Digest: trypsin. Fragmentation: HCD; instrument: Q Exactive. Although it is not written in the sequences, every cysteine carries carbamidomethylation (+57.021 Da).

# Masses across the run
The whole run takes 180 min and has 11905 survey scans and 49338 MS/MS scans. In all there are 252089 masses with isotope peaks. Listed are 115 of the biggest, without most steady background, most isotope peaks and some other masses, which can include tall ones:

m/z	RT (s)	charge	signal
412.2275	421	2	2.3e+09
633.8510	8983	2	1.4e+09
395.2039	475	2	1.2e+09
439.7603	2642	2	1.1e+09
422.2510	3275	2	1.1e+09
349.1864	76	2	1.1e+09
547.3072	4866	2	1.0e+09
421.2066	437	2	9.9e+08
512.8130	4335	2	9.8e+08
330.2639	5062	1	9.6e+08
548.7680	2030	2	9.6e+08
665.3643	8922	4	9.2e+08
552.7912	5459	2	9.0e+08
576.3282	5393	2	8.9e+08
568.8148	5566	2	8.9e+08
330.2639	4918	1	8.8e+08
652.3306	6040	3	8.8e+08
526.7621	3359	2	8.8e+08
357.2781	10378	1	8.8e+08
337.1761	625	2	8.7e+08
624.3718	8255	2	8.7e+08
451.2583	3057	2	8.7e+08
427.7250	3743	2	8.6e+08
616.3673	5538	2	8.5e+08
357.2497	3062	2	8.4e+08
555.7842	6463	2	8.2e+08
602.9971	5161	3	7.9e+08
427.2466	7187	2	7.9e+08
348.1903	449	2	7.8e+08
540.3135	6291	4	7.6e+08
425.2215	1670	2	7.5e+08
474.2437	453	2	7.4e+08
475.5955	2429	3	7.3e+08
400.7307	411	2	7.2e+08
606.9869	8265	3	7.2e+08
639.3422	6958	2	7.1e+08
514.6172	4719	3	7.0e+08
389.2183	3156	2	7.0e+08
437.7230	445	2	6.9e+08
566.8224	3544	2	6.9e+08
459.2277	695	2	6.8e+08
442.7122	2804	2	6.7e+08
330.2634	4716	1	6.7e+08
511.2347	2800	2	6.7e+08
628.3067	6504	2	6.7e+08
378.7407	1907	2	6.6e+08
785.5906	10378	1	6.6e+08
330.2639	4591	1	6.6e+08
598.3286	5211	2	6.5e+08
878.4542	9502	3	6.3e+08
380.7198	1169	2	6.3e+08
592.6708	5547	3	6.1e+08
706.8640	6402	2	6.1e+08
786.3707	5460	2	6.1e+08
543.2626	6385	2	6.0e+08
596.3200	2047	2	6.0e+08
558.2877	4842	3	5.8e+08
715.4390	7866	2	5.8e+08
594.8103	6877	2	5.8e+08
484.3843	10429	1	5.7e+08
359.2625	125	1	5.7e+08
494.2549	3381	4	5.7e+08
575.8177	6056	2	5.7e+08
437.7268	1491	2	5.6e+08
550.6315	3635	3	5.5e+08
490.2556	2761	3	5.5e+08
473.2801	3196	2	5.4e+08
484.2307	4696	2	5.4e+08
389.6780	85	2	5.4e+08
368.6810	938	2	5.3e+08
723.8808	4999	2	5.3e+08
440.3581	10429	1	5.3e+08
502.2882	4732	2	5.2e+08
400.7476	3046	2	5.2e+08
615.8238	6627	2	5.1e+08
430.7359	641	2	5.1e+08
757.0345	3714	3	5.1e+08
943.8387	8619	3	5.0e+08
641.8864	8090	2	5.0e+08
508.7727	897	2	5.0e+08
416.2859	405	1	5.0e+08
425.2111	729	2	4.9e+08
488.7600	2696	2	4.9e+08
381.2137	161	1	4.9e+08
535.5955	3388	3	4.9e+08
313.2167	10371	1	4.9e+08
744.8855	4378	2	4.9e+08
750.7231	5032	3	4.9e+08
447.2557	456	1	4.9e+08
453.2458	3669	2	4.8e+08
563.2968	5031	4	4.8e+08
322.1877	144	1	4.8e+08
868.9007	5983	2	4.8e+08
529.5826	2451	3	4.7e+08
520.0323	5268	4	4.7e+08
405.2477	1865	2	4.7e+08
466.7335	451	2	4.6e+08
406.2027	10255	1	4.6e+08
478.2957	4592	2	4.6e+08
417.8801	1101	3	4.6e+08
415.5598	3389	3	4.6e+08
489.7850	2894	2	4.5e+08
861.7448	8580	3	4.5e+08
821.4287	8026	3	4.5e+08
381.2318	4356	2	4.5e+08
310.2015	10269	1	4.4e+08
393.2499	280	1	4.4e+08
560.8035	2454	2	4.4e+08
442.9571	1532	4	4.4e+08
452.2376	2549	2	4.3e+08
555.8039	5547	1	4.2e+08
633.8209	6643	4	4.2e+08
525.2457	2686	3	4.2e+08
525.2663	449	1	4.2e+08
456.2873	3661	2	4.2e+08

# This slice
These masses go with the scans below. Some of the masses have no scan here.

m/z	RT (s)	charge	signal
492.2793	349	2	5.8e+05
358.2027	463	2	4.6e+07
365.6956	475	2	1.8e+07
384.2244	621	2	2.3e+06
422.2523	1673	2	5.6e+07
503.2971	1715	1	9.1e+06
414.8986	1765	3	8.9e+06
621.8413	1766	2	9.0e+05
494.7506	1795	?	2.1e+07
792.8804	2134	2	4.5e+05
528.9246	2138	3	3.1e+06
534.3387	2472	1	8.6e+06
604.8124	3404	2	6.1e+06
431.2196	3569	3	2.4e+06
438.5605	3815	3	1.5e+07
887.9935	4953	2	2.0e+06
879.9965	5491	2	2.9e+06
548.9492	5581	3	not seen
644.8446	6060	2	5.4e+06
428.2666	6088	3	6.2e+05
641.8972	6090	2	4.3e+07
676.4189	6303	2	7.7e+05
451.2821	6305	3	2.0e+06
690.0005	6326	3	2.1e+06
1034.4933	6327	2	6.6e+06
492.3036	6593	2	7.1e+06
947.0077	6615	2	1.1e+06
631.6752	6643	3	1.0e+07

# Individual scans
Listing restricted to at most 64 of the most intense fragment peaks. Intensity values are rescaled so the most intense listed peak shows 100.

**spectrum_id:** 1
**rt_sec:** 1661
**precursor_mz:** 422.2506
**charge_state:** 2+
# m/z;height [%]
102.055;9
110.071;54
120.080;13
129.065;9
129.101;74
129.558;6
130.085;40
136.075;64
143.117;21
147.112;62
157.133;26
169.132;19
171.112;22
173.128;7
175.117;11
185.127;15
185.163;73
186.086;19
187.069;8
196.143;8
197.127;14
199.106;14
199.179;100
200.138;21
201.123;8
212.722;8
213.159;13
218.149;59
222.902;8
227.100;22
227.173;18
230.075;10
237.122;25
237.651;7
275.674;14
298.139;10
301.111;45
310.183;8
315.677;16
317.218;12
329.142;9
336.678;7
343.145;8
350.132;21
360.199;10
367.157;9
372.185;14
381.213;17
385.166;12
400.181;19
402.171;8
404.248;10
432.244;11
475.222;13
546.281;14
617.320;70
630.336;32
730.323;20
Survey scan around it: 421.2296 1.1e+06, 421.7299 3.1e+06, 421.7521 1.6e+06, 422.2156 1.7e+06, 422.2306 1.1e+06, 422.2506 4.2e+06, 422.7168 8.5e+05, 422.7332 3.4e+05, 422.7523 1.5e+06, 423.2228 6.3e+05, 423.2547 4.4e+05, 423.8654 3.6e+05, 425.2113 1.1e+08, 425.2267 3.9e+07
Likeliest peptide: LLANDVAK (confidence 95%)
Fragment ions:
| m/z | ion |
|---|---|
| 199.179 | a_2 |
| 129.101 | y_1-H2O |
| 617.320 | y_6 |
| 147.112 | y_1 |
| 218.149 | y_2 |
| 301.111 | int AND |
| 130.085 | y_1-NH3 |
| 200.138 | y_2-H2O |
| 400.181 | int ANDV |
| 227.173 | b_2 |
| 546.281 | y_5 |
| 317.218 | y_3 |
| 432.244 | y_4 |
| 329.142 | int NDV |
| 201.123 | y_2-NH3 |

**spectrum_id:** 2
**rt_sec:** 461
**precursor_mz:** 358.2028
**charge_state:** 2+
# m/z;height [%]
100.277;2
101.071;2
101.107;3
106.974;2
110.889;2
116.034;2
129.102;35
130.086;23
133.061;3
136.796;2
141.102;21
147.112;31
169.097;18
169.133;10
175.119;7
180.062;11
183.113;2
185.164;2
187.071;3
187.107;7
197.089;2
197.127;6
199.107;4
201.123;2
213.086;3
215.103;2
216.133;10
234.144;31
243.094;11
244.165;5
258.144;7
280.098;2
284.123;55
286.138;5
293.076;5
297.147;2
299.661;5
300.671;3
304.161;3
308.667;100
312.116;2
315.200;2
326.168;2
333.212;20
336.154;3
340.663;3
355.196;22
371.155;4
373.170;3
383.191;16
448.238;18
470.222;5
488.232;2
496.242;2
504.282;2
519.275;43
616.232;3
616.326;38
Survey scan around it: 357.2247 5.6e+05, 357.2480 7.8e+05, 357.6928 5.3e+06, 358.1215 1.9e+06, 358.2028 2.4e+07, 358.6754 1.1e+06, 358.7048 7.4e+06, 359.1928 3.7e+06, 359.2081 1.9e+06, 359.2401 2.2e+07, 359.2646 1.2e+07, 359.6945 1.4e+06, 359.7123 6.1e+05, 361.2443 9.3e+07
Likeliest peptide: VPADVSK (confidence 99%)
Fragment ions:
| m/z | ion |
|---|---|
| 308.667 | y_6 2+ |
| 284.123 | int PAD |
| 519.275 | y_5 |
| 616.326 | y_6 |
| 129.102 | y_1-H2O |
| 234.144 | y_2 |
| 147.112 | y_1 |
| 130.086 | y_1-NH3 |
| 355.196 | a_4 |
| 141.102 | int PA-CO |
| 333.212 | y_3 |
| 448.238 | y_4 |
| 169.097 | int PA |
| 383.191 | b_4 |
| 216.133 | y_2-H2O |
| 169.133 | a_2 |
| 187.107 | int VS |
| 197.127 | b_2 |
| 470.222 | int PADVS |
| 286.138 | int ADV |
| 299.661 | y_6-H2O 2+ |
| 187.071 | int AD |
| 101.107 | K immonium |
| 373.170 | int ADVS |
| 215.103 | int DV |
| 315.200 | y_3-H2O |

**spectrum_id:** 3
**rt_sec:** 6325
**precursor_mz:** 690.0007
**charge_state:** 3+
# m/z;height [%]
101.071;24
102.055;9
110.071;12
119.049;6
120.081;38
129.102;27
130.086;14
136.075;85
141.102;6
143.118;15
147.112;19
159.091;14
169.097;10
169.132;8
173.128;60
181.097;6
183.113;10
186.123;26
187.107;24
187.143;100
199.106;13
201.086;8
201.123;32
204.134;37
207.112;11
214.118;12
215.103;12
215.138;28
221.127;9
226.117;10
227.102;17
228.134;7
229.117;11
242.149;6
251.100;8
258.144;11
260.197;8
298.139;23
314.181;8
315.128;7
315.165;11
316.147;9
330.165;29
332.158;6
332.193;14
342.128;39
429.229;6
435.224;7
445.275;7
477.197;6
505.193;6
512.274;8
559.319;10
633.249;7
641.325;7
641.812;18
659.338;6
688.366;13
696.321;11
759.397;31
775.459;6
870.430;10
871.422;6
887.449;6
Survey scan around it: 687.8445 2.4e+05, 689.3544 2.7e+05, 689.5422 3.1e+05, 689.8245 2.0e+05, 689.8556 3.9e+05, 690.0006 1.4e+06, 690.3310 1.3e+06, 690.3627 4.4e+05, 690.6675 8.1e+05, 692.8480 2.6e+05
Likeliest peptide: TIDVTFPEDYQAENLQGK (confidence 99%)
Fragment ions:
| m/z | ion |
|---|---|
| 187.143 | a_2 |
| 136.075 | Y immonium |
| 173.128 | int VT-CO |
| 342.128 | int PED |
| 120.081 | F immonium |
| 204.134 | y_2 |
| 201.123 | int VT |
| 759.397 | y_7 |
| 330.165 | b_3 |
| 215.138 | b_2 |
| 129.102 | y_1-H2O |
| 186.123 | y_2-H2O |
| 187.107 | y_2-NH3 |
| 101.071 | Q immonium |
| 298.139 | int DVT-H2O |
| 147.112 | y_1 |
| 227.102 | int PE |
| 130.086 | y_1-NH3 |
| 332.193 | y_3 |
| 199.106 | int PE-CO |
| 688.366 | y_6 |
| 215.103 | int DV |
| 696.321 | y_12 2+ |
| 229.117 | int ID |
| 315.165 | y_3-NH3 |
| 559.319 | y_5 |
| 183.113 | int VT-H2O |
| 870.430 | y_8-NH3 |
| 102.055 | E immonium |
| 316.147 | int DVT |
| 512.274 | b_5-H2O |
| 201.086 | int AE |
| 314.181 | y_3-H2O |
| 633.249 | int PEDYQ |
| 445.275 | y_4 |
| 228.134 | int NL |
| 435.224 | y_8-H2O 2+ |
| 315.128 | int AEN |
| 429.229 | b_4 |
| 887.449 | y_8 |
| 505.193 | int PEDY |
| 659.338 | b_6-H2O |
| 242.149 | int LQ |

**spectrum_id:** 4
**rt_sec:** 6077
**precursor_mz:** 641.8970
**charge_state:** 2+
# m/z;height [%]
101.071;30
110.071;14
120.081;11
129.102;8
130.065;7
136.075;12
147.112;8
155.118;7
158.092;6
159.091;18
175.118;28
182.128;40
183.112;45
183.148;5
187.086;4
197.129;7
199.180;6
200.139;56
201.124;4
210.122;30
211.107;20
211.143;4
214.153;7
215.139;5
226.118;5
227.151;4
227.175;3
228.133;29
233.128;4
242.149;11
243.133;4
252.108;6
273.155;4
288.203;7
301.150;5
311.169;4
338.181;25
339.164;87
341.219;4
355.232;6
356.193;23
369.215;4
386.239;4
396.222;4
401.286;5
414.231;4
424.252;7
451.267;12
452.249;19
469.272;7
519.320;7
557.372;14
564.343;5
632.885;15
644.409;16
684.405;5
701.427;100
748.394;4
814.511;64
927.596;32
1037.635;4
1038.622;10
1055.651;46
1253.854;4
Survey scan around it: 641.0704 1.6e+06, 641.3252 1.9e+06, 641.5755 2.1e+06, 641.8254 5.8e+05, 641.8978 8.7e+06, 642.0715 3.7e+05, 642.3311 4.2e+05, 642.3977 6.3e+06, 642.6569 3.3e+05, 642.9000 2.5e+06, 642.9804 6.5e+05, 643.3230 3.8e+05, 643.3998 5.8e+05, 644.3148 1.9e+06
Likeliest peptide: QVQLLGSGVILR (confidence 99%)
Fragment ions:
| m/z | ion |
|---|---|
| 701.427 | y_7 |
| 339.164 | b_3-NH3 |
| 814.511 | y_8 |
| 200.139 | a_2 |
| 1055.651 | y_10 |
| 927.596 | y_9 |
| 101.071 | a_1 |
| 210.122 | b_2-H2O |
| 228.133 | b_2 |
| 175.118 | y_1 |
| 338.181 | b_3-H2O |
| 356.193 | b_3 |
| 211.107 | b_2-NH3 |
| 452.249 | b_4-NH3 |
| 644.409 | y_6 |
| 632.885 | precursor-H2O 2+ |
| 557.372 | y_5 |
| 451.267 | b_4-H2O |
| 242.149 | int QL |
| 1038.622 | y_10-NH3 |
| 214.153 | int QL-CO |
| 288.203 | y_2 |
| 469.272 | b_4 |
| 519.320 | y_10-H2O 2+ |
| 158.092 | y_1-NH3 |
| 199.180 | int LL-CO |
| 355.232 | int QLL |
| 301.150 | int GSGV |
| 684.405 | y_7-NH3 |
| 564.343 | b_5-H2O |
| 401.286 | y_3 |
| 341.219 | int VQL |
| 1037.635 | y_10-H2O |
| 227.175 | int LL |

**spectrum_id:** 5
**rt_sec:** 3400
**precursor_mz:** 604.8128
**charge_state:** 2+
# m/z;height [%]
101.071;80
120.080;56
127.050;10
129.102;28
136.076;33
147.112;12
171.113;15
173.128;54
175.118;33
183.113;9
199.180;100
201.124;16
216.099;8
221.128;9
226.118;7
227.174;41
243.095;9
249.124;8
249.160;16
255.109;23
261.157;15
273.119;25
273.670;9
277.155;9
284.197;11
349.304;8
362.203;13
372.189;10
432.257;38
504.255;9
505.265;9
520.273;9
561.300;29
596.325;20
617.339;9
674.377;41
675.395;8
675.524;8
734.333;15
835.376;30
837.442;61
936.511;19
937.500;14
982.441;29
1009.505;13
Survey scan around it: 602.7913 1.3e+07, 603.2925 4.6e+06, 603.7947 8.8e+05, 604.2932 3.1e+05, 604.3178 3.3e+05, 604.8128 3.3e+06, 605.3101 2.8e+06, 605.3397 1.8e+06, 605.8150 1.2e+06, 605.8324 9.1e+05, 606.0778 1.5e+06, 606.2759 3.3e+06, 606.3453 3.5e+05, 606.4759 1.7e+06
Likeliest peptide: GSQVYIEGSLR (confidence 99%)
Fragment ions:
| m/z | ion |
|---|---|
| 101.071 | Q immonium |
| 837.442 | y_7 |
| 674.377 | y_6 |
| 432.257 | y_4 |
| 136.076 | Y immonium |
| 175.118 | y_1 |
| 561.300 | y_5 |
| 273.119 | b_3 |
| 255.109 | b_3-H2O |
| 936.511 | y_8 |
| 127.050 | b_2-H2O |
| 372.189 | b_4 |
| 505.265 | int VYIE |

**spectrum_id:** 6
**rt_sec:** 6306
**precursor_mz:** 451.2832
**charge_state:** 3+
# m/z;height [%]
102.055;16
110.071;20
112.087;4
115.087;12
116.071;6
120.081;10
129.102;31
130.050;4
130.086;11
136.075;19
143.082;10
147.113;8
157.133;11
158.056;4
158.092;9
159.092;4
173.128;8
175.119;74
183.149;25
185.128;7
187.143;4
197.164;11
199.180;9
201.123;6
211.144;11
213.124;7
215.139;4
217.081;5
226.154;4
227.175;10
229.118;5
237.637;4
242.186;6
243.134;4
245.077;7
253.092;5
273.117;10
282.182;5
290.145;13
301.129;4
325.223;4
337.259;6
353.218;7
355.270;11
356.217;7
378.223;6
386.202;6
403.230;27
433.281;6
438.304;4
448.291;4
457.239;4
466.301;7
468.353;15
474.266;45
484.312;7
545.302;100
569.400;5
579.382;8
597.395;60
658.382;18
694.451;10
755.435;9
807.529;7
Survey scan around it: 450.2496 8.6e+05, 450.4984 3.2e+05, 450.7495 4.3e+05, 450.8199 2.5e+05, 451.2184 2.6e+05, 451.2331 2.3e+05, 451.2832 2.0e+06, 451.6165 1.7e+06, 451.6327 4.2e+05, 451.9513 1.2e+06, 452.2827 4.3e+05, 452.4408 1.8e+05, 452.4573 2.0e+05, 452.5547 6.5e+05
Likeliest peptide: KLILEPLAALDR (confidence 99%)
Fragment ions:
| m/z | ion |
|---|---|
| 545.302 | y_5 |
| 175.119 | y_1 |
| 597.395 | b_5 |
| 474.266 | y_4 |
| 403.230 | y_3 |
| 183.149 | int PL-CO |
| 658.382 | y_6 |
| 102.055 | E immonium |
| 468.353 | b_4 |
| 290.145 | y_2 |
| 115.087 | int AA-CO |
| 355.270 | b_3 |
| 211.144 | int PL |
| 157.133 | int LA-CO |
| 143.082 | int AA |
| 694.451 | b_6 |
| 273.117 | y_2-NH3 |
| 227.175 | int LI |
| 199.180 | int LI-CO |
| 755.435 | y_7 |
| 158.092 | y_1-NH3 |
| 579.382 | b_5-H2O |
| 466.301 | b_9-H2O 2+ |
| 185.128 | int LA |
| 353.218 | int PLAA |
| 356.217 | int ILE |
| 807.529 | b_7 |
| 378.223 | y_7 2+ |
| 337.259 | b_3-H2O |
| 386.202 | y_3-NH3 |
| 242.186 | b_2 |
| 201.123 | int LD-CO |
| 229.118 | int LD |
| 282.182 | int PLA |
| 569.400 | a_5 |
| 215.139 | int LE-CO |
| 243.134 | int LE |
| 112.087 | R-NH3 immonium |
| 457.239 | y_4-NH3 |
| 237.637 | y_4 2+ |

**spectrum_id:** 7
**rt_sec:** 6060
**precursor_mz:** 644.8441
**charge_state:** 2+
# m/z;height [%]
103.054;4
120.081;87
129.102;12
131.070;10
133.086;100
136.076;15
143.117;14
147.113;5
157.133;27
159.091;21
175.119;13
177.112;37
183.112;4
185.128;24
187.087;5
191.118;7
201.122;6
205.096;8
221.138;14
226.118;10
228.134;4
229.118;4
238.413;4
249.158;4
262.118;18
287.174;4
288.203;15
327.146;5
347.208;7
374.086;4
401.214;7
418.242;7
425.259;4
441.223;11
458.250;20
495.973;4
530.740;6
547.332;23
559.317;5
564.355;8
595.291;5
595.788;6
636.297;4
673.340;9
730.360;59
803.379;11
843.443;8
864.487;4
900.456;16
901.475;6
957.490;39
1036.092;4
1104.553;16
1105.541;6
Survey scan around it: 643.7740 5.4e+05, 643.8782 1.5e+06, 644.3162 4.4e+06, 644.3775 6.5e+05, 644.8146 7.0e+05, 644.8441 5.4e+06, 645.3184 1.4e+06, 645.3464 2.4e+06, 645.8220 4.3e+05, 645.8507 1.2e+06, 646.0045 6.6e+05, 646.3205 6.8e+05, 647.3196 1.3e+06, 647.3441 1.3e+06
Likeliest peptide: LAFGGIGSQPWR (confidence 99%)
Fragment ions:
| m/z | ion |
|---|---|
| 120.081 | F immonium |
| 730.360 | y_6 |
| 957.490 | y_9 |
| 157.133 | a_2 |
| 185.128 | b_2 |
| 159.091 | W immonium |
| 458.250 | y_3 |
| 262.118 | int FGG |
| 1104.553 | y_10 |
| 175.119 | y_1 |
| 441.223 | y_3-NH3 |
| 226.118 | int QP |
| 673.340 | y_5 |
| 205.096 | int FG |
| 843.443 | y_7 |
| 559.317 | b_6 |
| 228.134 | int GGI |

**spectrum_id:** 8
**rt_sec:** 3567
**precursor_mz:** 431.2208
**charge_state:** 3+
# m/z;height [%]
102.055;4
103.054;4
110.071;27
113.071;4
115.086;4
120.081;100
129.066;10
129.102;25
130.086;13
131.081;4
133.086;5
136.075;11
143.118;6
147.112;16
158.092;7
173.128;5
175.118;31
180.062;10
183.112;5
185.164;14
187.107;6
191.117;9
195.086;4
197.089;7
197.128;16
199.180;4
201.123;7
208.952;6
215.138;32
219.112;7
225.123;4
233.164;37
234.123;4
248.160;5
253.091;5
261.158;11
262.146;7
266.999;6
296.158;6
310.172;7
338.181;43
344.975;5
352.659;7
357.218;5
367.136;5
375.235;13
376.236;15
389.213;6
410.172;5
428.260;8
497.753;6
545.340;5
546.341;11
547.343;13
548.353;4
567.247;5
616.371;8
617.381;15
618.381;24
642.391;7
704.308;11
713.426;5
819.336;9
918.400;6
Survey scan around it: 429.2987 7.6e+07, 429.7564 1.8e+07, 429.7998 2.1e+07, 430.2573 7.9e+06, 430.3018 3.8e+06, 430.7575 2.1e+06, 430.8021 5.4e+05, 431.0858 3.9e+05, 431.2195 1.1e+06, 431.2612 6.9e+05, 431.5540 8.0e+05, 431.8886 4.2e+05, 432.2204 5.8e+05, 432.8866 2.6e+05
Likeliest peptide: IFIVDHNDYR (confidence 99%)
Fragment ions:
| m/z | ion |
|---|---|
| 120.081 | F immonium |
| 338.181 | y_2 |
| 233.164 | a_2 |
| 175.118 | y_1 |
| 110.071 | H immonium |
| 136.075 | Y immonium |
| 261.158 | b_2 |
| 704.308 | y_5 |
| 819.336 | y_6 |
| 352.659 | y_5 2+ |
| 158.092 | y_1-NH3 |
| 918.400 | y_7 |
| 410.172 | y_6 2+ |
| 367.136 | int DHN |
| 253.091 | int DH |
| 567.247 | y_4 |

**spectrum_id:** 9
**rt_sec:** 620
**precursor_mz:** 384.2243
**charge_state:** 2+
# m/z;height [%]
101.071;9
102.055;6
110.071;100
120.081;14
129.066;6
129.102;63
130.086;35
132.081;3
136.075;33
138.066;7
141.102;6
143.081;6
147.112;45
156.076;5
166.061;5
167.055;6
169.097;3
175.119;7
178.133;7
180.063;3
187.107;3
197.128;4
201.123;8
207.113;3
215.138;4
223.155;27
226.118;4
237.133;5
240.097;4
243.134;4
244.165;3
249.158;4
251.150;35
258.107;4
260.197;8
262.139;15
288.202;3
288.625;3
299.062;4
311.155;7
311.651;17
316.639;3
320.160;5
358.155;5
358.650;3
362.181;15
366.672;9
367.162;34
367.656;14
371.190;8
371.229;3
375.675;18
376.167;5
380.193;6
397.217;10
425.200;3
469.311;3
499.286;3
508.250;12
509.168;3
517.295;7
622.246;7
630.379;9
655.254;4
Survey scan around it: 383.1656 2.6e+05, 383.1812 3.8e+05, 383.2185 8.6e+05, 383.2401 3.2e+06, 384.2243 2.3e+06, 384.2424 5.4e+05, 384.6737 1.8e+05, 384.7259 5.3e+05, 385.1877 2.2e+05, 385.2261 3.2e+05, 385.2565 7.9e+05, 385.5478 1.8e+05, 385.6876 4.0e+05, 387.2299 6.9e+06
Likeliest peptide: unassigned

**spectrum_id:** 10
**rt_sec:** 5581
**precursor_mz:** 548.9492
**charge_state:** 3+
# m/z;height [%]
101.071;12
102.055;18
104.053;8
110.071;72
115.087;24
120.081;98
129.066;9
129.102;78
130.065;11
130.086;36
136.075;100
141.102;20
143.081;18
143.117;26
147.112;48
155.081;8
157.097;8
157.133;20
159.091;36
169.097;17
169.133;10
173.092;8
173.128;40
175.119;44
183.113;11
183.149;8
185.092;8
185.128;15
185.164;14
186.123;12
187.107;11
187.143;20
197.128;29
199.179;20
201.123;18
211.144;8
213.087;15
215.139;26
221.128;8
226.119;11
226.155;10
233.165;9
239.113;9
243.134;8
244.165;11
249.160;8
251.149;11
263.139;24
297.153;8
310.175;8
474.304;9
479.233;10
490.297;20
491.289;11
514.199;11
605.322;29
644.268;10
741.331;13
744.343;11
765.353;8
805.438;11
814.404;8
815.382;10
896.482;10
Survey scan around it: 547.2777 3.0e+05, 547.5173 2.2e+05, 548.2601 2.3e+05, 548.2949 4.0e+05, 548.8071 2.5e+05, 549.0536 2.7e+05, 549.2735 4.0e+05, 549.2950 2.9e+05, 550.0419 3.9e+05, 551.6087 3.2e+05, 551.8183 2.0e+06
Likeliest peptide: NLHNFDVSLDTTLR (confidence 90%)
Fragment ions:
| m/z | ion |
|---|---|
| 120.081 | F immonium |
| 110.071 | H immonium |
| 175.119 | y_1 |
| 605.322 | y_5 |
| 490.297 | y_4 |
| 741.331 | b_6 |
| 186.123 | y_3-H2O 2+ |
| 514.199 | int HNFD |
| 805.438 | y_7 |
| 479.233 | b_4 |

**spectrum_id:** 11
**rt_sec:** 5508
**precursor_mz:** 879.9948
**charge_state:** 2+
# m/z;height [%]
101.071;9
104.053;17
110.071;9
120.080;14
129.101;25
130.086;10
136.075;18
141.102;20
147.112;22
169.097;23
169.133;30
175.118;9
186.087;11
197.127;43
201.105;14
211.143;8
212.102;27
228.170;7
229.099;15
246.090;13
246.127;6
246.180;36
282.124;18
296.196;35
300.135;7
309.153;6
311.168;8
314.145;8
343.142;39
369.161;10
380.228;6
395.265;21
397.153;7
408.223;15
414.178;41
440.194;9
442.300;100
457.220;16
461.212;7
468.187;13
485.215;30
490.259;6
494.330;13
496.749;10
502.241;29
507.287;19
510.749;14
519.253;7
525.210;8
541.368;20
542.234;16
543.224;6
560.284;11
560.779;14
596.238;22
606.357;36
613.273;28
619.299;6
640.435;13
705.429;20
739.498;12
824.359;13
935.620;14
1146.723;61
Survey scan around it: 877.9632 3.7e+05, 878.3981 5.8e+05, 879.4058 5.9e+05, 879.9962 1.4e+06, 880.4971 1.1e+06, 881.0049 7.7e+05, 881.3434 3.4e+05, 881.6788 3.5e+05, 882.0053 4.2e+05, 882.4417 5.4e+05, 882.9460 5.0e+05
Likeliest peptide: APMNAQPNPVVVVPVVK (confidence 99%)
Fragment ions:
| m/z | ion |
|---|---|
| 442.300 | y_4 |
| 1146.723 | y_11 |
| 197.127 | int PV |
| 414.178 | b_4 |
| 343.142 | int PMN |
| 606.357 | int PNPVVV |
| 246.180 | y_2 |
| 296.196 | int PVV |
| 485.215 | b_5 |
| 169.133 | int PV-CO |
| 613.273 | b_6 |
| 212.102 | int PN |
| 129.101 | y_1-H2O |
| 169.097 | b_2 |
| 147.112 | y_1 |
| 395.265 | int PVVV |
| 141.102 | a_2 |
| 541.368 | y_5 |
| 507.287 | int PNPVV |
| 282.124 | b_3-H2O |
| 104.053 | M immonium |
| 542.234 | int PMNAQ |
| 457.220 | a_5 |
| 408.223 | int PNPV |
| 229.099 | int PM |
| 935.620 | y_9 |
| 201.105 | int PM-CO |
| 246.090 | int MN |
| 824.359 | b_8 |
| 640.435 | y_6 |
| 468.187 | b_5-NH3 |
| 494.330 | int PVVVV |
| 739.498 | y_7 |
| 186.087 | int NA |
| 130.086 | y_1-NH3 |
| 101.071 | Q immonium |
| 311.168 | int NPV |
| 314.145 | int NAQ |
| 397.153 | b_4-NH3 |
| 228.170 | y_2-H2O |
| 300.135 | b_3 |
| 309.153 | int PNP |

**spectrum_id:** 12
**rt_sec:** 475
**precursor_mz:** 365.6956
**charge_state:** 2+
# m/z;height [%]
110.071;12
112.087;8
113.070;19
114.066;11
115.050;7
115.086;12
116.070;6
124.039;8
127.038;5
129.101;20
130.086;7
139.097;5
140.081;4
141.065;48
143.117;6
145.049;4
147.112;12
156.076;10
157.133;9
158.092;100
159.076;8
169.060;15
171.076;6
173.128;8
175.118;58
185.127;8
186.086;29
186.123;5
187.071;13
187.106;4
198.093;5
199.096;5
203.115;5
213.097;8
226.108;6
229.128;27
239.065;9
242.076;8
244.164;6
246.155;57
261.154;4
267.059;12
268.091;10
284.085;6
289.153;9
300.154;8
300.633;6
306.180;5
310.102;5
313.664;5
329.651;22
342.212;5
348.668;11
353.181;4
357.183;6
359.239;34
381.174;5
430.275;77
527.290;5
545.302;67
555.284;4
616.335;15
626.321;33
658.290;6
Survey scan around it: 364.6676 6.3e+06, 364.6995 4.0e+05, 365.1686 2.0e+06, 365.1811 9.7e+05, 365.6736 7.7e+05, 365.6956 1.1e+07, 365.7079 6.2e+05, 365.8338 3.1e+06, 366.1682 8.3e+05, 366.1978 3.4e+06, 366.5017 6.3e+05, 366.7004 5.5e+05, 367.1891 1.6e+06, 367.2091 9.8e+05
Likeliest peptide: NADAIAR (confidence 99%)
Fragment ions:
| m/z | ion |
|---|---|
| 158.092 | a_2 |
| 430.275 | y_4 |
| 545.302 | y_5 |
| 175.118 | y_1 |
| 246.155 | y_2 |
| 359.239 | y_3 |
| 186.086 | b_2 |
| 229.128 | y_2-NH3 |
| 169.060 | b_2-NH3 |
| 616.335 | y_6 |
| 187.071 | int AD |
| 157.133 | int AI-CO |
| 159.076 | int AD-CO |
| 112.087 | R-NH3 immonium |
| 185.127 | int AI |
| 300.154 | int DAI |
| 284.085 | b_3-NH3 |
| 357.183 | precursor-NH3 2+ |
| 527.290 | y_5-H2O |
| 342.212 | y_3-NH3 |

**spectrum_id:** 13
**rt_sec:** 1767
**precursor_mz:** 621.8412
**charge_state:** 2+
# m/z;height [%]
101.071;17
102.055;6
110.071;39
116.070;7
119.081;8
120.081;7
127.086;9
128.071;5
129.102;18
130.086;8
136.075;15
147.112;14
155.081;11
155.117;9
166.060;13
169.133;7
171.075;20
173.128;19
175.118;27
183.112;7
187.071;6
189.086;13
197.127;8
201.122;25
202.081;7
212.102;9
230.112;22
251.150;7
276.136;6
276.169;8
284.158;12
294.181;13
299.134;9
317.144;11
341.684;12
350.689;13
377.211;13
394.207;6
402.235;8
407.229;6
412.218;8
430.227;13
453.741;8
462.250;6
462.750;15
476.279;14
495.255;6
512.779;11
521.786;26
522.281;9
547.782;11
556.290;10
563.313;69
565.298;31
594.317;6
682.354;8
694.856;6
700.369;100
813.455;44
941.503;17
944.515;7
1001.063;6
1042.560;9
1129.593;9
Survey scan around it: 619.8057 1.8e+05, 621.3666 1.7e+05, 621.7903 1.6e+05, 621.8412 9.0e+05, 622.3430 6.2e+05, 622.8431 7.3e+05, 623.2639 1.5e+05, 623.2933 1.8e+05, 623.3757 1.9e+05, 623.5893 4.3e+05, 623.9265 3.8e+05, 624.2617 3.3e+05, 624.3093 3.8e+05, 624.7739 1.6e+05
Likeliest peptide: ISTQLHSVTTR (confidence 99%)
Fragment ions:
| m/z | ion |
|---|---|
| 700.369 | y_6 |
| 563.313 | y_5 |
| 813.455 | y_7 |
| 110.071 | H immonium |
| 565.298 | y_10 2+ |
| 175.118 | y_1 |
| 521.786 | y_9 2+ |
| 201.122 | b_2 |
| 230.112 | int TQ |
| 171.075 | int ST-H2O |
| 173.128 | a_2 |
| 941.503 | y_8 |
| 101.071 | Q immonium |
| 462.750 | y_8-NH3 2+ |
| 476.279 | y_4 |
| 377.211 | y_3 |
| 350.689 | y_6 2+ |
| 430.227 | b_4 |
| 189.086 | int ST |
| 341.684 | y_6-H2O 2+ |
| 284.158 | b_3-H2O |
| 317.144 | int STQ |
| 512.779 | y_9-H2O 2+ |
| 556.290 | y_10-H2O 2+ |
| 299.134 | int STQ-H2O |
| 1042.560 | y_9 |
| 212.102 | int TQ-H2O |
| 1129.593 | y_10 |
| 682.354 | y_6-H2O |
| 276.169 | y_2 |
| 402.235 | a_4 |
| 412.218 | b_4-H2O |
| 251.150 | int LH |
| 183.112 | b_2-H2O |
| 462.250 | y_8-H2O 2+ |
| 407.229 | y_7 2+ |

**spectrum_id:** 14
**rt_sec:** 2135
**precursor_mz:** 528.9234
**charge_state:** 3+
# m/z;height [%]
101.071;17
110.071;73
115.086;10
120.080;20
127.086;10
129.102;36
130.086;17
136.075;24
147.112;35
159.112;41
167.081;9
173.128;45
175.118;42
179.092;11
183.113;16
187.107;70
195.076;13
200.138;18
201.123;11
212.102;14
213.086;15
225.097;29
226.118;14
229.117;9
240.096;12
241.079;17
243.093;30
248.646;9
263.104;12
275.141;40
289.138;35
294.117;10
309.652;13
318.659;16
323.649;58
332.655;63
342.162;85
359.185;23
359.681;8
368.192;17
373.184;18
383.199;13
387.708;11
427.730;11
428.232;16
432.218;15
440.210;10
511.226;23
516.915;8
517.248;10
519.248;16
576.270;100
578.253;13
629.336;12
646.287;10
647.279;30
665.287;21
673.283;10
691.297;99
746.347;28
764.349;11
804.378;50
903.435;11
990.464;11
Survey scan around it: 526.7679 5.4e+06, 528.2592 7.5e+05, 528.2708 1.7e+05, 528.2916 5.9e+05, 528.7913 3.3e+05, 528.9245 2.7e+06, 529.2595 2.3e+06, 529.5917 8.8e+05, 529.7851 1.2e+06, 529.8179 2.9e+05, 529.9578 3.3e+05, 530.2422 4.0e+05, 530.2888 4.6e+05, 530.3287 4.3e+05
Likeliest peptide: QELSHSVIDGSQER (confidence 99%)
Fragment ions:
| m/z | ion |
|---|---|
| 576.270 | y_5 |
| 691.297 | y_6 |
| 110.071 | H immonium |
| 332.655 | b_6-H2O 2+ |
| 804.378 | y_7 |
| 175.118 | y_1 |
| 289.138 | b_5-H2O 2+ |
| 665.287 | b_6-NH3 |
| 241.079 | b_2-NH3 |
| 101.071 | a_1 |
| 519.248 | y_4 |
| 432.218 | y_3 |
| 578.253 | b_5-NH3 |
| 240.096 | b_2-H2O |
| 764.349 | b_7-NH3 |
| 673.283 | y_6-H2O |
| 440.210 | b_4-H2O |

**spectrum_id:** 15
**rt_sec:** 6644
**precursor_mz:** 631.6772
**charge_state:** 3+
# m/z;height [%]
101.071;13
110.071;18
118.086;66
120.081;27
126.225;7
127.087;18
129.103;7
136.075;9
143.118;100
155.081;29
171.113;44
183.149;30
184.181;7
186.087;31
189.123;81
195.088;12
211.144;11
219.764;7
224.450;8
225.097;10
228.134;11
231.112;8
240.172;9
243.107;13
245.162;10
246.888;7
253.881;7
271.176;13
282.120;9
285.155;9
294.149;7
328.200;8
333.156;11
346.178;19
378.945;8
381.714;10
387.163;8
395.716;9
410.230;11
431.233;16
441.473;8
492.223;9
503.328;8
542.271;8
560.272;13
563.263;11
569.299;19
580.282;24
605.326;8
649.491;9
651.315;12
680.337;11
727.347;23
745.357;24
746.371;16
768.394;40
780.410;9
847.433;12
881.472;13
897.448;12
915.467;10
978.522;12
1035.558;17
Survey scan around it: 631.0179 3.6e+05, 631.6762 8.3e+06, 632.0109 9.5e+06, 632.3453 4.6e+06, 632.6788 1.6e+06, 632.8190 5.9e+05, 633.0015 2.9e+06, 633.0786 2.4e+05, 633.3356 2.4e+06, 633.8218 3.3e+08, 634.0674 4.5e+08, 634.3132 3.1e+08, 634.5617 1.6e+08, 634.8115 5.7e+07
Likeliest peptide: AVGQGFAGGLGPLAQSHGVAV (confidence 90%)
Fragment ions:
| m/z | ion |
|---|---|
| 143.118 | a_2 |
| 189.123 | y_2 |
| 118.086 | y_1 |
| 171.113 | b_2 |
| 768.394 | y_8 |
| 186.087 | int GQ |
| 183.149 | int PL-CO |
| 155.081 | int GP |
| 120.081 | F immonium |
| 745.357 | b_9 |
| 727.347 | b_9-H2O |
| 569.299 | y_6 |
| 110.071 | H immonium |
| 127.087 | int GP-CO |
| 1035.558 | y_11 |
| 881.472 | y_9 |
| 243.107 | int GQG |
| 101.071 | Q immonium |
| 560.272 | b_6 |
| 195.088 | int HG |
| 978.522 | y_10 |
| 897.448 | b_11-H2O |
| 333.156 | int QGF |
| 680.337 | y_7-NH3 |
| 228.134 | b_3 |
| 211.144 | int PL |
| 225.097 | int SH |
| 915.467 | b_11 |
| 285.155 | y_6 2+ |
| 282.120 | int SHG |
| 542.271 | b_6-H2O |

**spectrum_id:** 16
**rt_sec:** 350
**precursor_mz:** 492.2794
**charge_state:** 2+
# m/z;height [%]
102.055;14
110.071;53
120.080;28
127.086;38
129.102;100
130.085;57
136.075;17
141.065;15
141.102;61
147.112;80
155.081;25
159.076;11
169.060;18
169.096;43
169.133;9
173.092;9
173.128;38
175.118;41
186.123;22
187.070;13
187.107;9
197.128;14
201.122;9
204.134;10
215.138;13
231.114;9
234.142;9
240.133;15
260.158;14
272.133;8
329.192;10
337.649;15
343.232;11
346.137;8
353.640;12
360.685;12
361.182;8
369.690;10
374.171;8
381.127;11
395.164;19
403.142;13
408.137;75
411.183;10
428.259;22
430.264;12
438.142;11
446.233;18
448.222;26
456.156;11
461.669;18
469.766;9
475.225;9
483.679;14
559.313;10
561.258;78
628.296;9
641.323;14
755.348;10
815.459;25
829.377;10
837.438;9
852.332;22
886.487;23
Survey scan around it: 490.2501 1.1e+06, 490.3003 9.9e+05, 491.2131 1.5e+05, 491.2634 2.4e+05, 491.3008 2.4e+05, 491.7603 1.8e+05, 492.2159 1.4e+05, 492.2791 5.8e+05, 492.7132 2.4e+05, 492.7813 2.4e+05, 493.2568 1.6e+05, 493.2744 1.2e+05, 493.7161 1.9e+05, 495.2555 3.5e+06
Likeliest peptide: unidentified

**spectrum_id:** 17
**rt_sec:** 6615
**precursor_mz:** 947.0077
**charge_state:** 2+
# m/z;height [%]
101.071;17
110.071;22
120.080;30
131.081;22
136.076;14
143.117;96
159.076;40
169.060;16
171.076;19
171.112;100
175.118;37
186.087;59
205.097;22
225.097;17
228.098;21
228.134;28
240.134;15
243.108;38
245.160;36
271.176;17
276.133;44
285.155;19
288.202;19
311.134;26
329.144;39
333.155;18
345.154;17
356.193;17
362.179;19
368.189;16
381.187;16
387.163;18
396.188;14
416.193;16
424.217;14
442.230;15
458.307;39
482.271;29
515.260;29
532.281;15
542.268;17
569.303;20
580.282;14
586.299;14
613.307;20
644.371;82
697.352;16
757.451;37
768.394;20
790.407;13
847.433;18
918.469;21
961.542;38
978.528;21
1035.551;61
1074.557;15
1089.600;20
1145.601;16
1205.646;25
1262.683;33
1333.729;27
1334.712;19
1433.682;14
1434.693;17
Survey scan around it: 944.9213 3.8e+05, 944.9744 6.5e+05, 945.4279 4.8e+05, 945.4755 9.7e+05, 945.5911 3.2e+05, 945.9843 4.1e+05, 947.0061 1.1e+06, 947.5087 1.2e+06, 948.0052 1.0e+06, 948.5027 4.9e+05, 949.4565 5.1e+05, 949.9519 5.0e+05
Same neutral mass as scan 15, at another charge and at about the same time. Recurring here: that scan's b_2, b_3, y_6, y_8, y_10 and y_11.
Likeliest peptide: AVGQGFAGGLGPLAQSHGVAV (confidence 99%)
Fragment ions:
| m/z | ion |
|---|---|
| 171.112 | b_2 |
| 143.117 | a_2 |
| 1035.551 | y_11 |
| 186.087 | int AGG |
| 276.133 | int GFA |
| 243.108 | int GQG |
| 1262.683 | y_14 |
| 120.080 | F immonium |
| 482.271 | y_5 |
| 228.134 | b_3 |
| 1333.729 | y_15 |
| 1205.646 | y_13 |
| 110.071 | H immonium |
| 978.528 | y_10 |
| 569.303 | y_6 |
| 613.307 | b_7-H2O |
| 768.394 | y_8 |
| 285.155 | int VGQ |
| 333.155 | int QGF |
| 356.193 | b_4 |
| 101.071 | Q immonium |
| 542.268 | b_6-H2O |
| 697.352 | y_7 |
| 381.187 | int SHGV |
| 396.188 | b_5-NH3 |

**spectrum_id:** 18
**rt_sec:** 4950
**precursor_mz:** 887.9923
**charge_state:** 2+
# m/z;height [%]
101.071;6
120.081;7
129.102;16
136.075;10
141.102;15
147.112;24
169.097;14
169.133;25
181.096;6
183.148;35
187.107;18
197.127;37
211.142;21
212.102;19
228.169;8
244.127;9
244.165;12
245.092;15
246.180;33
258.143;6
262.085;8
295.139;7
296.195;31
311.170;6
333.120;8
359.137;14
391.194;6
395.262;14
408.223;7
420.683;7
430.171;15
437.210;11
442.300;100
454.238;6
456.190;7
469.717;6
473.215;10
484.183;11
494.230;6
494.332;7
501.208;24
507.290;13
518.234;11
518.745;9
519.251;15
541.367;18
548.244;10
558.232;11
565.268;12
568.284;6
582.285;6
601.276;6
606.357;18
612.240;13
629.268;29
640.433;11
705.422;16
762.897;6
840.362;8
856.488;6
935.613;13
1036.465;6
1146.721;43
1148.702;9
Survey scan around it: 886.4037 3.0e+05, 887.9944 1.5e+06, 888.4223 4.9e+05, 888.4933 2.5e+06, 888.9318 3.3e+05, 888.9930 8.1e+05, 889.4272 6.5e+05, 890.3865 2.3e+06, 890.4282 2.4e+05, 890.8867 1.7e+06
Relative to scan 11, this peptide measures about 15.99 Da heavier. Shared peaks include that scan's b_2, y_1, y_2, y_4, y_5, y_6, y_9 and y_11. Moved by the same mass: that scan's b_4 to 430.171, b_5 to 501.208, b_6 to 629.268, b_8 to 840.362.
Likeliest peptide: APM[+15.9949]NAQPNPVVVVPVVK (confidence 99%)
Fragment ions:
| m/z | ion |
|---|---|
| 442.300 | y_4 |
| 1146.721 | y_11 |
| 246.180 | y_2 |
| 296.195 | int PVV |
| 629.268 | b_6 |
| 501.208 | b_5 |
| 147.112 | y_1 |
| 606.357 | int PNPVVV |
| 541.367 | y_5 |
| 129.102 | y_1-H2O |
| 430.171 | b_4 |
| 141.102 | a_2 |
| 359.137 | int PM[+15.9949]N |
| 169.097 | b_2 |
| 395.262 | int PVVV |
| 935.613 | y_9 |
| 612.240 | b_6-NH3 |
| 507.290 | int PNPVV |
| 565.268 | b_6-CH4SO |
| 558.232 | int PM[+15.9949]NAQ |
| 484.183 | b_5-NH3 |
| 640.433 | y_6 |
| 437.210 | b_5-CH4SO |
| 473.215 | a_5 |
| 840.362 | b_8 |
| 333.120 | int M[+15.9949]NA |
| 228.169 | y_2-H2O |
| 408.223 | int PNPV |
| 494.332 | int PVVVV |
| 311.170 | int NPV |
| 601.276 | a_6 |
| 101.071 | Q immonium |

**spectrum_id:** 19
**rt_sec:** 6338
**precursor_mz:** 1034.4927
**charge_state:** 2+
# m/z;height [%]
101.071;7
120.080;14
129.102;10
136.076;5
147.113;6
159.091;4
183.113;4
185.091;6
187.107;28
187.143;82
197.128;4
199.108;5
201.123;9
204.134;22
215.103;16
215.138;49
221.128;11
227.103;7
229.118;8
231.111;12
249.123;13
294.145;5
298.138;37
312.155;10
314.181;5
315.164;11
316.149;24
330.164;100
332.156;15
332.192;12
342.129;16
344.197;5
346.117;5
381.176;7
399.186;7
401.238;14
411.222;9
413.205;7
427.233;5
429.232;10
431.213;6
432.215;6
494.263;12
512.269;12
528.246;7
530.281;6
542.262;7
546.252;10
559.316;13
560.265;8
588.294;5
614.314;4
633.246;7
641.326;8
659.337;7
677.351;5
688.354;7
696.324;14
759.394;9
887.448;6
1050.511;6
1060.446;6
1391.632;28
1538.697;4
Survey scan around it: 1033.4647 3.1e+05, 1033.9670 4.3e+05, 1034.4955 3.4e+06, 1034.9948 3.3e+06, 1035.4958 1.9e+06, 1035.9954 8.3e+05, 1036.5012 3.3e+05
Same neutral mass as scan 3, in a different charge state and at about the same time. Recurring here: that scan's y_1, y_2, y_3, y_5, y_6, y_7, y_8 and y_12 2+.
Likeliest peptide: TIDVTFPEDYQAENLQGK (confidence 99%)
Fragment ions:
| m/z | ion |
|---|---|
| 330.164 | b_3 |
| 187.143 | a_2 |
| 215.138 | b_2 |
| 298.138 | int DVT-H2O |
| 1391.632 | y_12 |
| 187.107 | y_2-NH3 |
| 316.149 | int DVT |
| 204.134 | y_2 |
| 342.129 | int PED |
| 215.103 | int DV |
| 120.080 | F immonium |
| 696.324 | y_12 2+ |
| 401.238 | a_4 |
| 249.123 | int TF |
| 559.316 | y_5 |
| 512.269 | b_5-H2O |
| 231.111 | int TF-H2O |
| 332.192 | y_3 |
| 221.128 | int TF-CO |
| 315.164 | y_3-NH3 |
| 429.232 | b_4 |
| 312.155 | b_3-H2O |
| 129.102 | y_1-H2O |
| 201.123 | int VT |
| 411.222 | b_4-H2O |
| 759.394 | y_7 |
| 229.118 | int ID |
| 688.354 | y_6 |
| 101.071 | Q immonium |
| 633.246 | int PEDYQ |
| 227.103 | int PE |
| 659.337 | b_6-H2O |
| 147.113 | y_1 |
| 530.281 | b_5 |
| 1050.511 | y_9 |
| 887.448 | y_8 |
| 136.076 | Y immonium |
| 314.181 | y_3-H2O |
| 677.351 | b_6 |
| 199.108 | int PE-CO |
| 183.113 | int VT-H2O |
| 197.128 | b_2-H2O |
| 1538.697 | y_13 |

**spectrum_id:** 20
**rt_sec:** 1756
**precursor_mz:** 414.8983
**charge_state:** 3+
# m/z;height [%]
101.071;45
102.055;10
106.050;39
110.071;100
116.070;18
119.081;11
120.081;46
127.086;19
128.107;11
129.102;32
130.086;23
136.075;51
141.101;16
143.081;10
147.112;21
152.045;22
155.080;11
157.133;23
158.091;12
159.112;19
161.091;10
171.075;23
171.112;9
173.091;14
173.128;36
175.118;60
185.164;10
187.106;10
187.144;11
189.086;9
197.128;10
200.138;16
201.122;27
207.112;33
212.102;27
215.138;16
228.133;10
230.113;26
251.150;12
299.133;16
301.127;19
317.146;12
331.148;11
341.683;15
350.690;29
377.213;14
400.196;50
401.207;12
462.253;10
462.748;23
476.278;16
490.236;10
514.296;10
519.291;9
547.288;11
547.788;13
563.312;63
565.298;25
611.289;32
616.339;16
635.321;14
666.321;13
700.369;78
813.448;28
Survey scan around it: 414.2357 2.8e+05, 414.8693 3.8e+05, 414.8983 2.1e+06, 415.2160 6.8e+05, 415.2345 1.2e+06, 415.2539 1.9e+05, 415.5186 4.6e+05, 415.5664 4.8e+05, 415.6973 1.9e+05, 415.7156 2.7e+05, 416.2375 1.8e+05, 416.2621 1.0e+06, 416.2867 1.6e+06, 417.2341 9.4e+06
Same neutral mass as scan 13, in a different charge state and at about the same time. The peaks in common include that scan's y_1, y_3, y_4, y_5, y_6, y_6 2+, y_7 and y_10 2+.
Likeliest peptide: ISTQLHSVTTR (confidence 99%)
Fragment ions:
| m/z | ion |
|---|---|
| 110.071 | H immonium |
| 700.369 | y_6 |
| 563.312 | y_5 |
| 175.118 | y_1 |
| 101.071 | Q immonium |
| 173.128 | a_2 |
| 350.690 | y_6 2+ |
| 813.448 | y_7 |
| 201.122 | b_2 |
| 565.298 | y_10 2+ |
| 462.748 | y_8-NH3 2+ |
| 299.133 | int STQ-H2O |
| 476.278 | y_4 |
| 341.683 | y_6-H2O 2+ |
| 377.213 | y_3 |
| 317.146 | int STQ |
| 158.091 | y_1-NH3 |
| 462.253 | y_8-H2O 2+ |

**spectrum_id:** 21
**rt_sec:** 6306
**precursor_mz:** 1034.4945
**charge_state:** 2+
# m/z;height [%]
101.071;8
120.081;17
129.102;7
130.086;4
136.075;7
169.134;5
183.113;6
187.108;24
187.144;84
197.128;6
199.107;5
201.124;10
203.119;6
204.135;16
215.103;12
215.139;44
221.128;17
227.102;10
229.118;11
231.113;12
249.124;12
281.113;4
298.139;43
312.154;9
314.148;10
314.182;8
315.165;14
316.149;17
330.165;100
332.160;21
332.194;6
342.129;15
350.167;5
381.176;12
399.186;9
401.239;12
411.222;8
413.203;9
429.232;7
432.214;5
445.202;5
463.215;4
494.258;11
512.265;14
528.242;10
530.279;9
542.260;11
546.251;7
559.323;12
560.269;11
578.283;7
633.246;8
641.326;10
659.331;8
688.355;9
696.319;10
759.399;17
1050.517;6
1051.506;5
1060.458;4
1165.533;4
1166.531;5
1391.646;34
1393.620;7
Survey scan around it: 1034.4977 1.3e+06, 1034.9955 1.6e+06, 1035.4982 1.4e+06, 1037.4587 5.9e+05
Same precursor as scan 19. Shared peaks include scan 19's y_2, y_3, y_5, y_6, y_7, y_9, y_12 and y_12 2+.
Likeliest peptide: TIDVTFPEDYQAENLQGK (confidence 99%)
Fragment ions:
| m/z | ion |
|---|---|
| 330.165 | b_3 |
| 187.144 | a_2 |
| 215.139 | b_2 |
| 298.139 | int DVT-H2O |
| 1391.646 | y_12 |
| 187.108 | y_2-NH3 |
| 759.399 | y_7 |
| 120.081 | F immonium |
| 316.149 | int DVT |
| 221.128 | int TF-CO |
| 204.135 | y_2 |
| 342.129 | int PED |
| 512.265 | b_5-H2O |
| 315.165 | y_3-NH3 |
| 249.124 | int TF |
| 559.323 | y_5 |
| 401.239 | a_4 |
| 215.103 | int DV |
| 231.113 | int TF-H2O |
| 229.118 | int ID |
| 227.102 | int PE |
| 696.319 | y_12 2+ |
| 201.124 | int VT |
| 688.355 | y_6 |
| 312.154 | b_3-H2O |
| 530.279 | b_5 |
| 659.331 | b_6-H2O |
| 411.222 | b_4-H2O |
| 633.246 | int PEDYQ |
| 101.071 | Q immonium |
| 314.182 | y_3-H2O |
| 129.102 | y_1-H2O |
| 136.075 | Y immonium |
| 429.232 | b_4 |
| 183.113 | int VT-H2O |
| 332.194 | y_3 |
| 1050.517 | y_9 |
| 197.128 | b_2-H2O |
| 199.107 | int PE-CO |
| 1166.531 | y_10 isotope |
| 130.086 | y_1-NH3 |
| 1165.533 | y_10 |
| 463.215 | int DVTF |

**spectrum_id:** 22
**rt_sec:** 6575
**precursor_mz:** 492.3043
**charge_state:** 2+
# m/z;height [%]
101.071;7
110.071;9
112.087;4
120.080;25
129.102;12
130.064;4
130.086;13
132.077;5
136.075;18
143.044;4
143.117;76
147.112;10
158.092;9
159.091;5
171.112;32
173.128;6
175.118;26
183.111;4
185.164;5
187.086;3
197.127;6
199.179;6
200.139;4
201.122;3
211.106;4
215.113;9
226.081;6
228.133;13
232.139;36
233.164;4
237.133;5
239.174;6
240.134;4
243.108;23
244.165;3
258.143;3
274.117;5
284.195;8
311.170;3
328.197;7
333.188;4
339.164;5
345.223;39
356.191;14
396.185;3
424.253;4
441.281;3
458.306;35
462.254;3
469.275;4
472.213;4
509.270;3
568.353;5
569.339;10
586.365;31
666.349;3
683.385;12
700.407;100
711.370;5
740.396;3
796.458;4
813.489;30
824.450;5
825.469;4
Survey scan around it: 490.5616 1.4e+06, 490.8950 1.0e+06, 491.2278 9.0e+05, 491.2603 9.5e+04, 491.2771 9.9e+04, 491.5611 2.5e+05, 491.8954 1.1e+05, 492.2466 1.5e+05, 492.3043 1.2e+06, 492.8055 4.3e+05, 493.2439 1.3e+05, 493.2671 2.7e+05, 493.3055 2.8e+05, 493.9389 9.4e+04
Likeliest peptide: LGLNQLGLR (confidence 70%); or none of these (confidence 30%)
Fragment ions:
| m/z | ion |
|---|---|
| 700.407 | y_6 |
| 143.117 | a_2 |
| 345.223 | y_3 |
| 458.306 | y_4 |
| 171.112 | b_2 |
| 586.365 | y_5 |
| 813.489 | y_7 |
| 175.118 | y_1 |
| 243.108 | int NQ |
| 356.191 | int LNQ |
| 228.133 | int LN |
| 683.385 | y_6-NH3 |
| 569.339 | y_5-NH3 |
| 215.113 | int NQ-CO |
| 158.092 | y_1-NH3 |
| 284.195 | b_3 |
| 328.197 | y_3-NH3 |
| 101.071 | Q immonium |
| 469.275 | int LNQL |
| 796.458 | y_7-NH3 |
| 112.087 | R-NH3 immonium |
| 200.139 | int LN-CO |
| 509.270 | b_5-NH3 |
| 441.281 | y_4-NH3 |

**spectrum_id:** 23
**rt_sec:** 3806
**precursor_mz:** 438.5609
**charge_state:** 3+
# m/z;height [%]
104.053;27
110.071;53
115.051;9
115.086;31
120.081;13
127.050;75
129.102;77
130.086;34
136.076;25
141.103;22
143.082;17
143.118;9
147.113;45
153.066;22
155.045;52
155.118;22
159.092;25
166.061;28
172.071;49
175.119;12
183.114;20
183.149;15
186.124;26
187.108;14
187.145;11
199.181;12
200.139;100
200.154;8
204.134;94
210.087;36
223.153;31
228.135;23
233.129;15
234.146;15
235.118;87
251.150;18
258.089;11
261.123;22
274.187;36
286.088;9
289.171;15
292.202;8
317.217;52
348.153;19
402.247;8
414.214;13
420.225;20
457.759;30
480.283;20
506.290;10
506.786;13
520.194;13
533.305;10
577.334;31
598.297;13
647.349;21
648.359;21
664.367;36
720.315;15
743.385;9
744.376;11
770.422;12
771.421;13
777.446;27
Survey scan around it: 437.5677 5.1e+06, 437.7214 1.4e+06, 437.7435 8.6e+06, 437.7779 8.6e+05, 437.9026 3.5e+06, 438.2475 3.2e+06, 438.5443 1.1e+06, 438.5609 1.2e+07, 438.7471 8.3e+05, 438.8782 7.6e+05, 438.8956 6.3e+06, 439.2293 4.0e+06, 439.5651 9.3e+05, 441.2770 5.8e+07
Likeliest peptide: GNMPHISPYLGK (confidence 99%)
Fragment ions:
| m/z | ion |
|---|---|
| 204.134 | y_2 |
| 129.102 | y_1-H2O |
| 110.071 | H immonium |
| 155.045 | b_2-NH3 |
| 317.217 | y_3 |
| 172.071 | b_2 |
| 147.113 | y_1 |
| 664.367 | y_6 |
| 130.086 | y_1-NH3 |
| 577.334 | y_5 |
| 457.759 | y_8 2+ |
| 104.053 | M immonium |
| 777.446 | y_7 |
| 186.124 | y_2-H2O |
| 136.076 | Y immonium |
| 480.283 | y_4 |
| 348.153 | int SPY |
| 720.315 | b_7-NH3 |
| 289.171 | y_5 2+ |
| 187.108 | y_2-NH3 |
| 520.194 | b_5-NH3 |
| 506.290 | y_9 2+ |
| 286.088 | b_3-NH3 |

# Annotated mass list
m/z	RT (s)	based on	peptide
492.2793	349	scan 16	unlabelled
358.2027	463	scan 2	VPADVSK
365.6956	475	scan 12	NADAIAR
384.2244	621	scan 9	unlabelled
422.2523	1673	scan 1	LLANDVAK
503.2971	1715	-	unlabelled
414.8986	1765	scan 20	ISTQLHSVTTR
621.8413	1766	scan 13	ISTQLHSVTTR
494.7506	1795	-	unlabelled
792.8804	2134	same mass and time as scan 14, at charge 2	QELSHSVIDGSQER
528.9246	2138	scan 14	QELSHSVIDGSQER
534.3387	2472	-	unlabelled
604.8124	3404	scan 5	GSQVYIEGSLR
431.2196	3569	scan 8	IFIVDHNDYR
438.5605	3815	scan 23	GNMPHISPYLGK
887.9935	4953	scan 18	APM[+15.9949]NAQPNPVVVVPVVK
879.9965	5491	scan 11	APMNAQPNPVVVVPVVK
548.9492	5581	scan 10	NLHNFDVSLDTTLR
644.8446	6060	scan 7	LAFGGIGSQPWR
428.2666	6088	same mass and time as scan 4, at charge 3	QVQLLGSGVILR
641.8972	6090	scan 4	QVQLLGSGVILR
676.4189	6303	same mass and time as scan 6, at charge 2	KLILEPLAALDR
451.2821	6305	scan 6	KLILEPLAALDR
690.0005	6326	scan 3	TIDVTFPEDYQAENLQGK
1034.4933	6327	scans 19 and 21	TIDVTFPEDYQAENLQGK
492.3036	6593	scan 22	LGLNQLGLR (uncertain)
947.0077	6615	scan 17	AVGQGFAGGLGPLAQSHGVAV
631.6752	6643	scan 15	AVGQGFAGGLGPLAQSHGVAV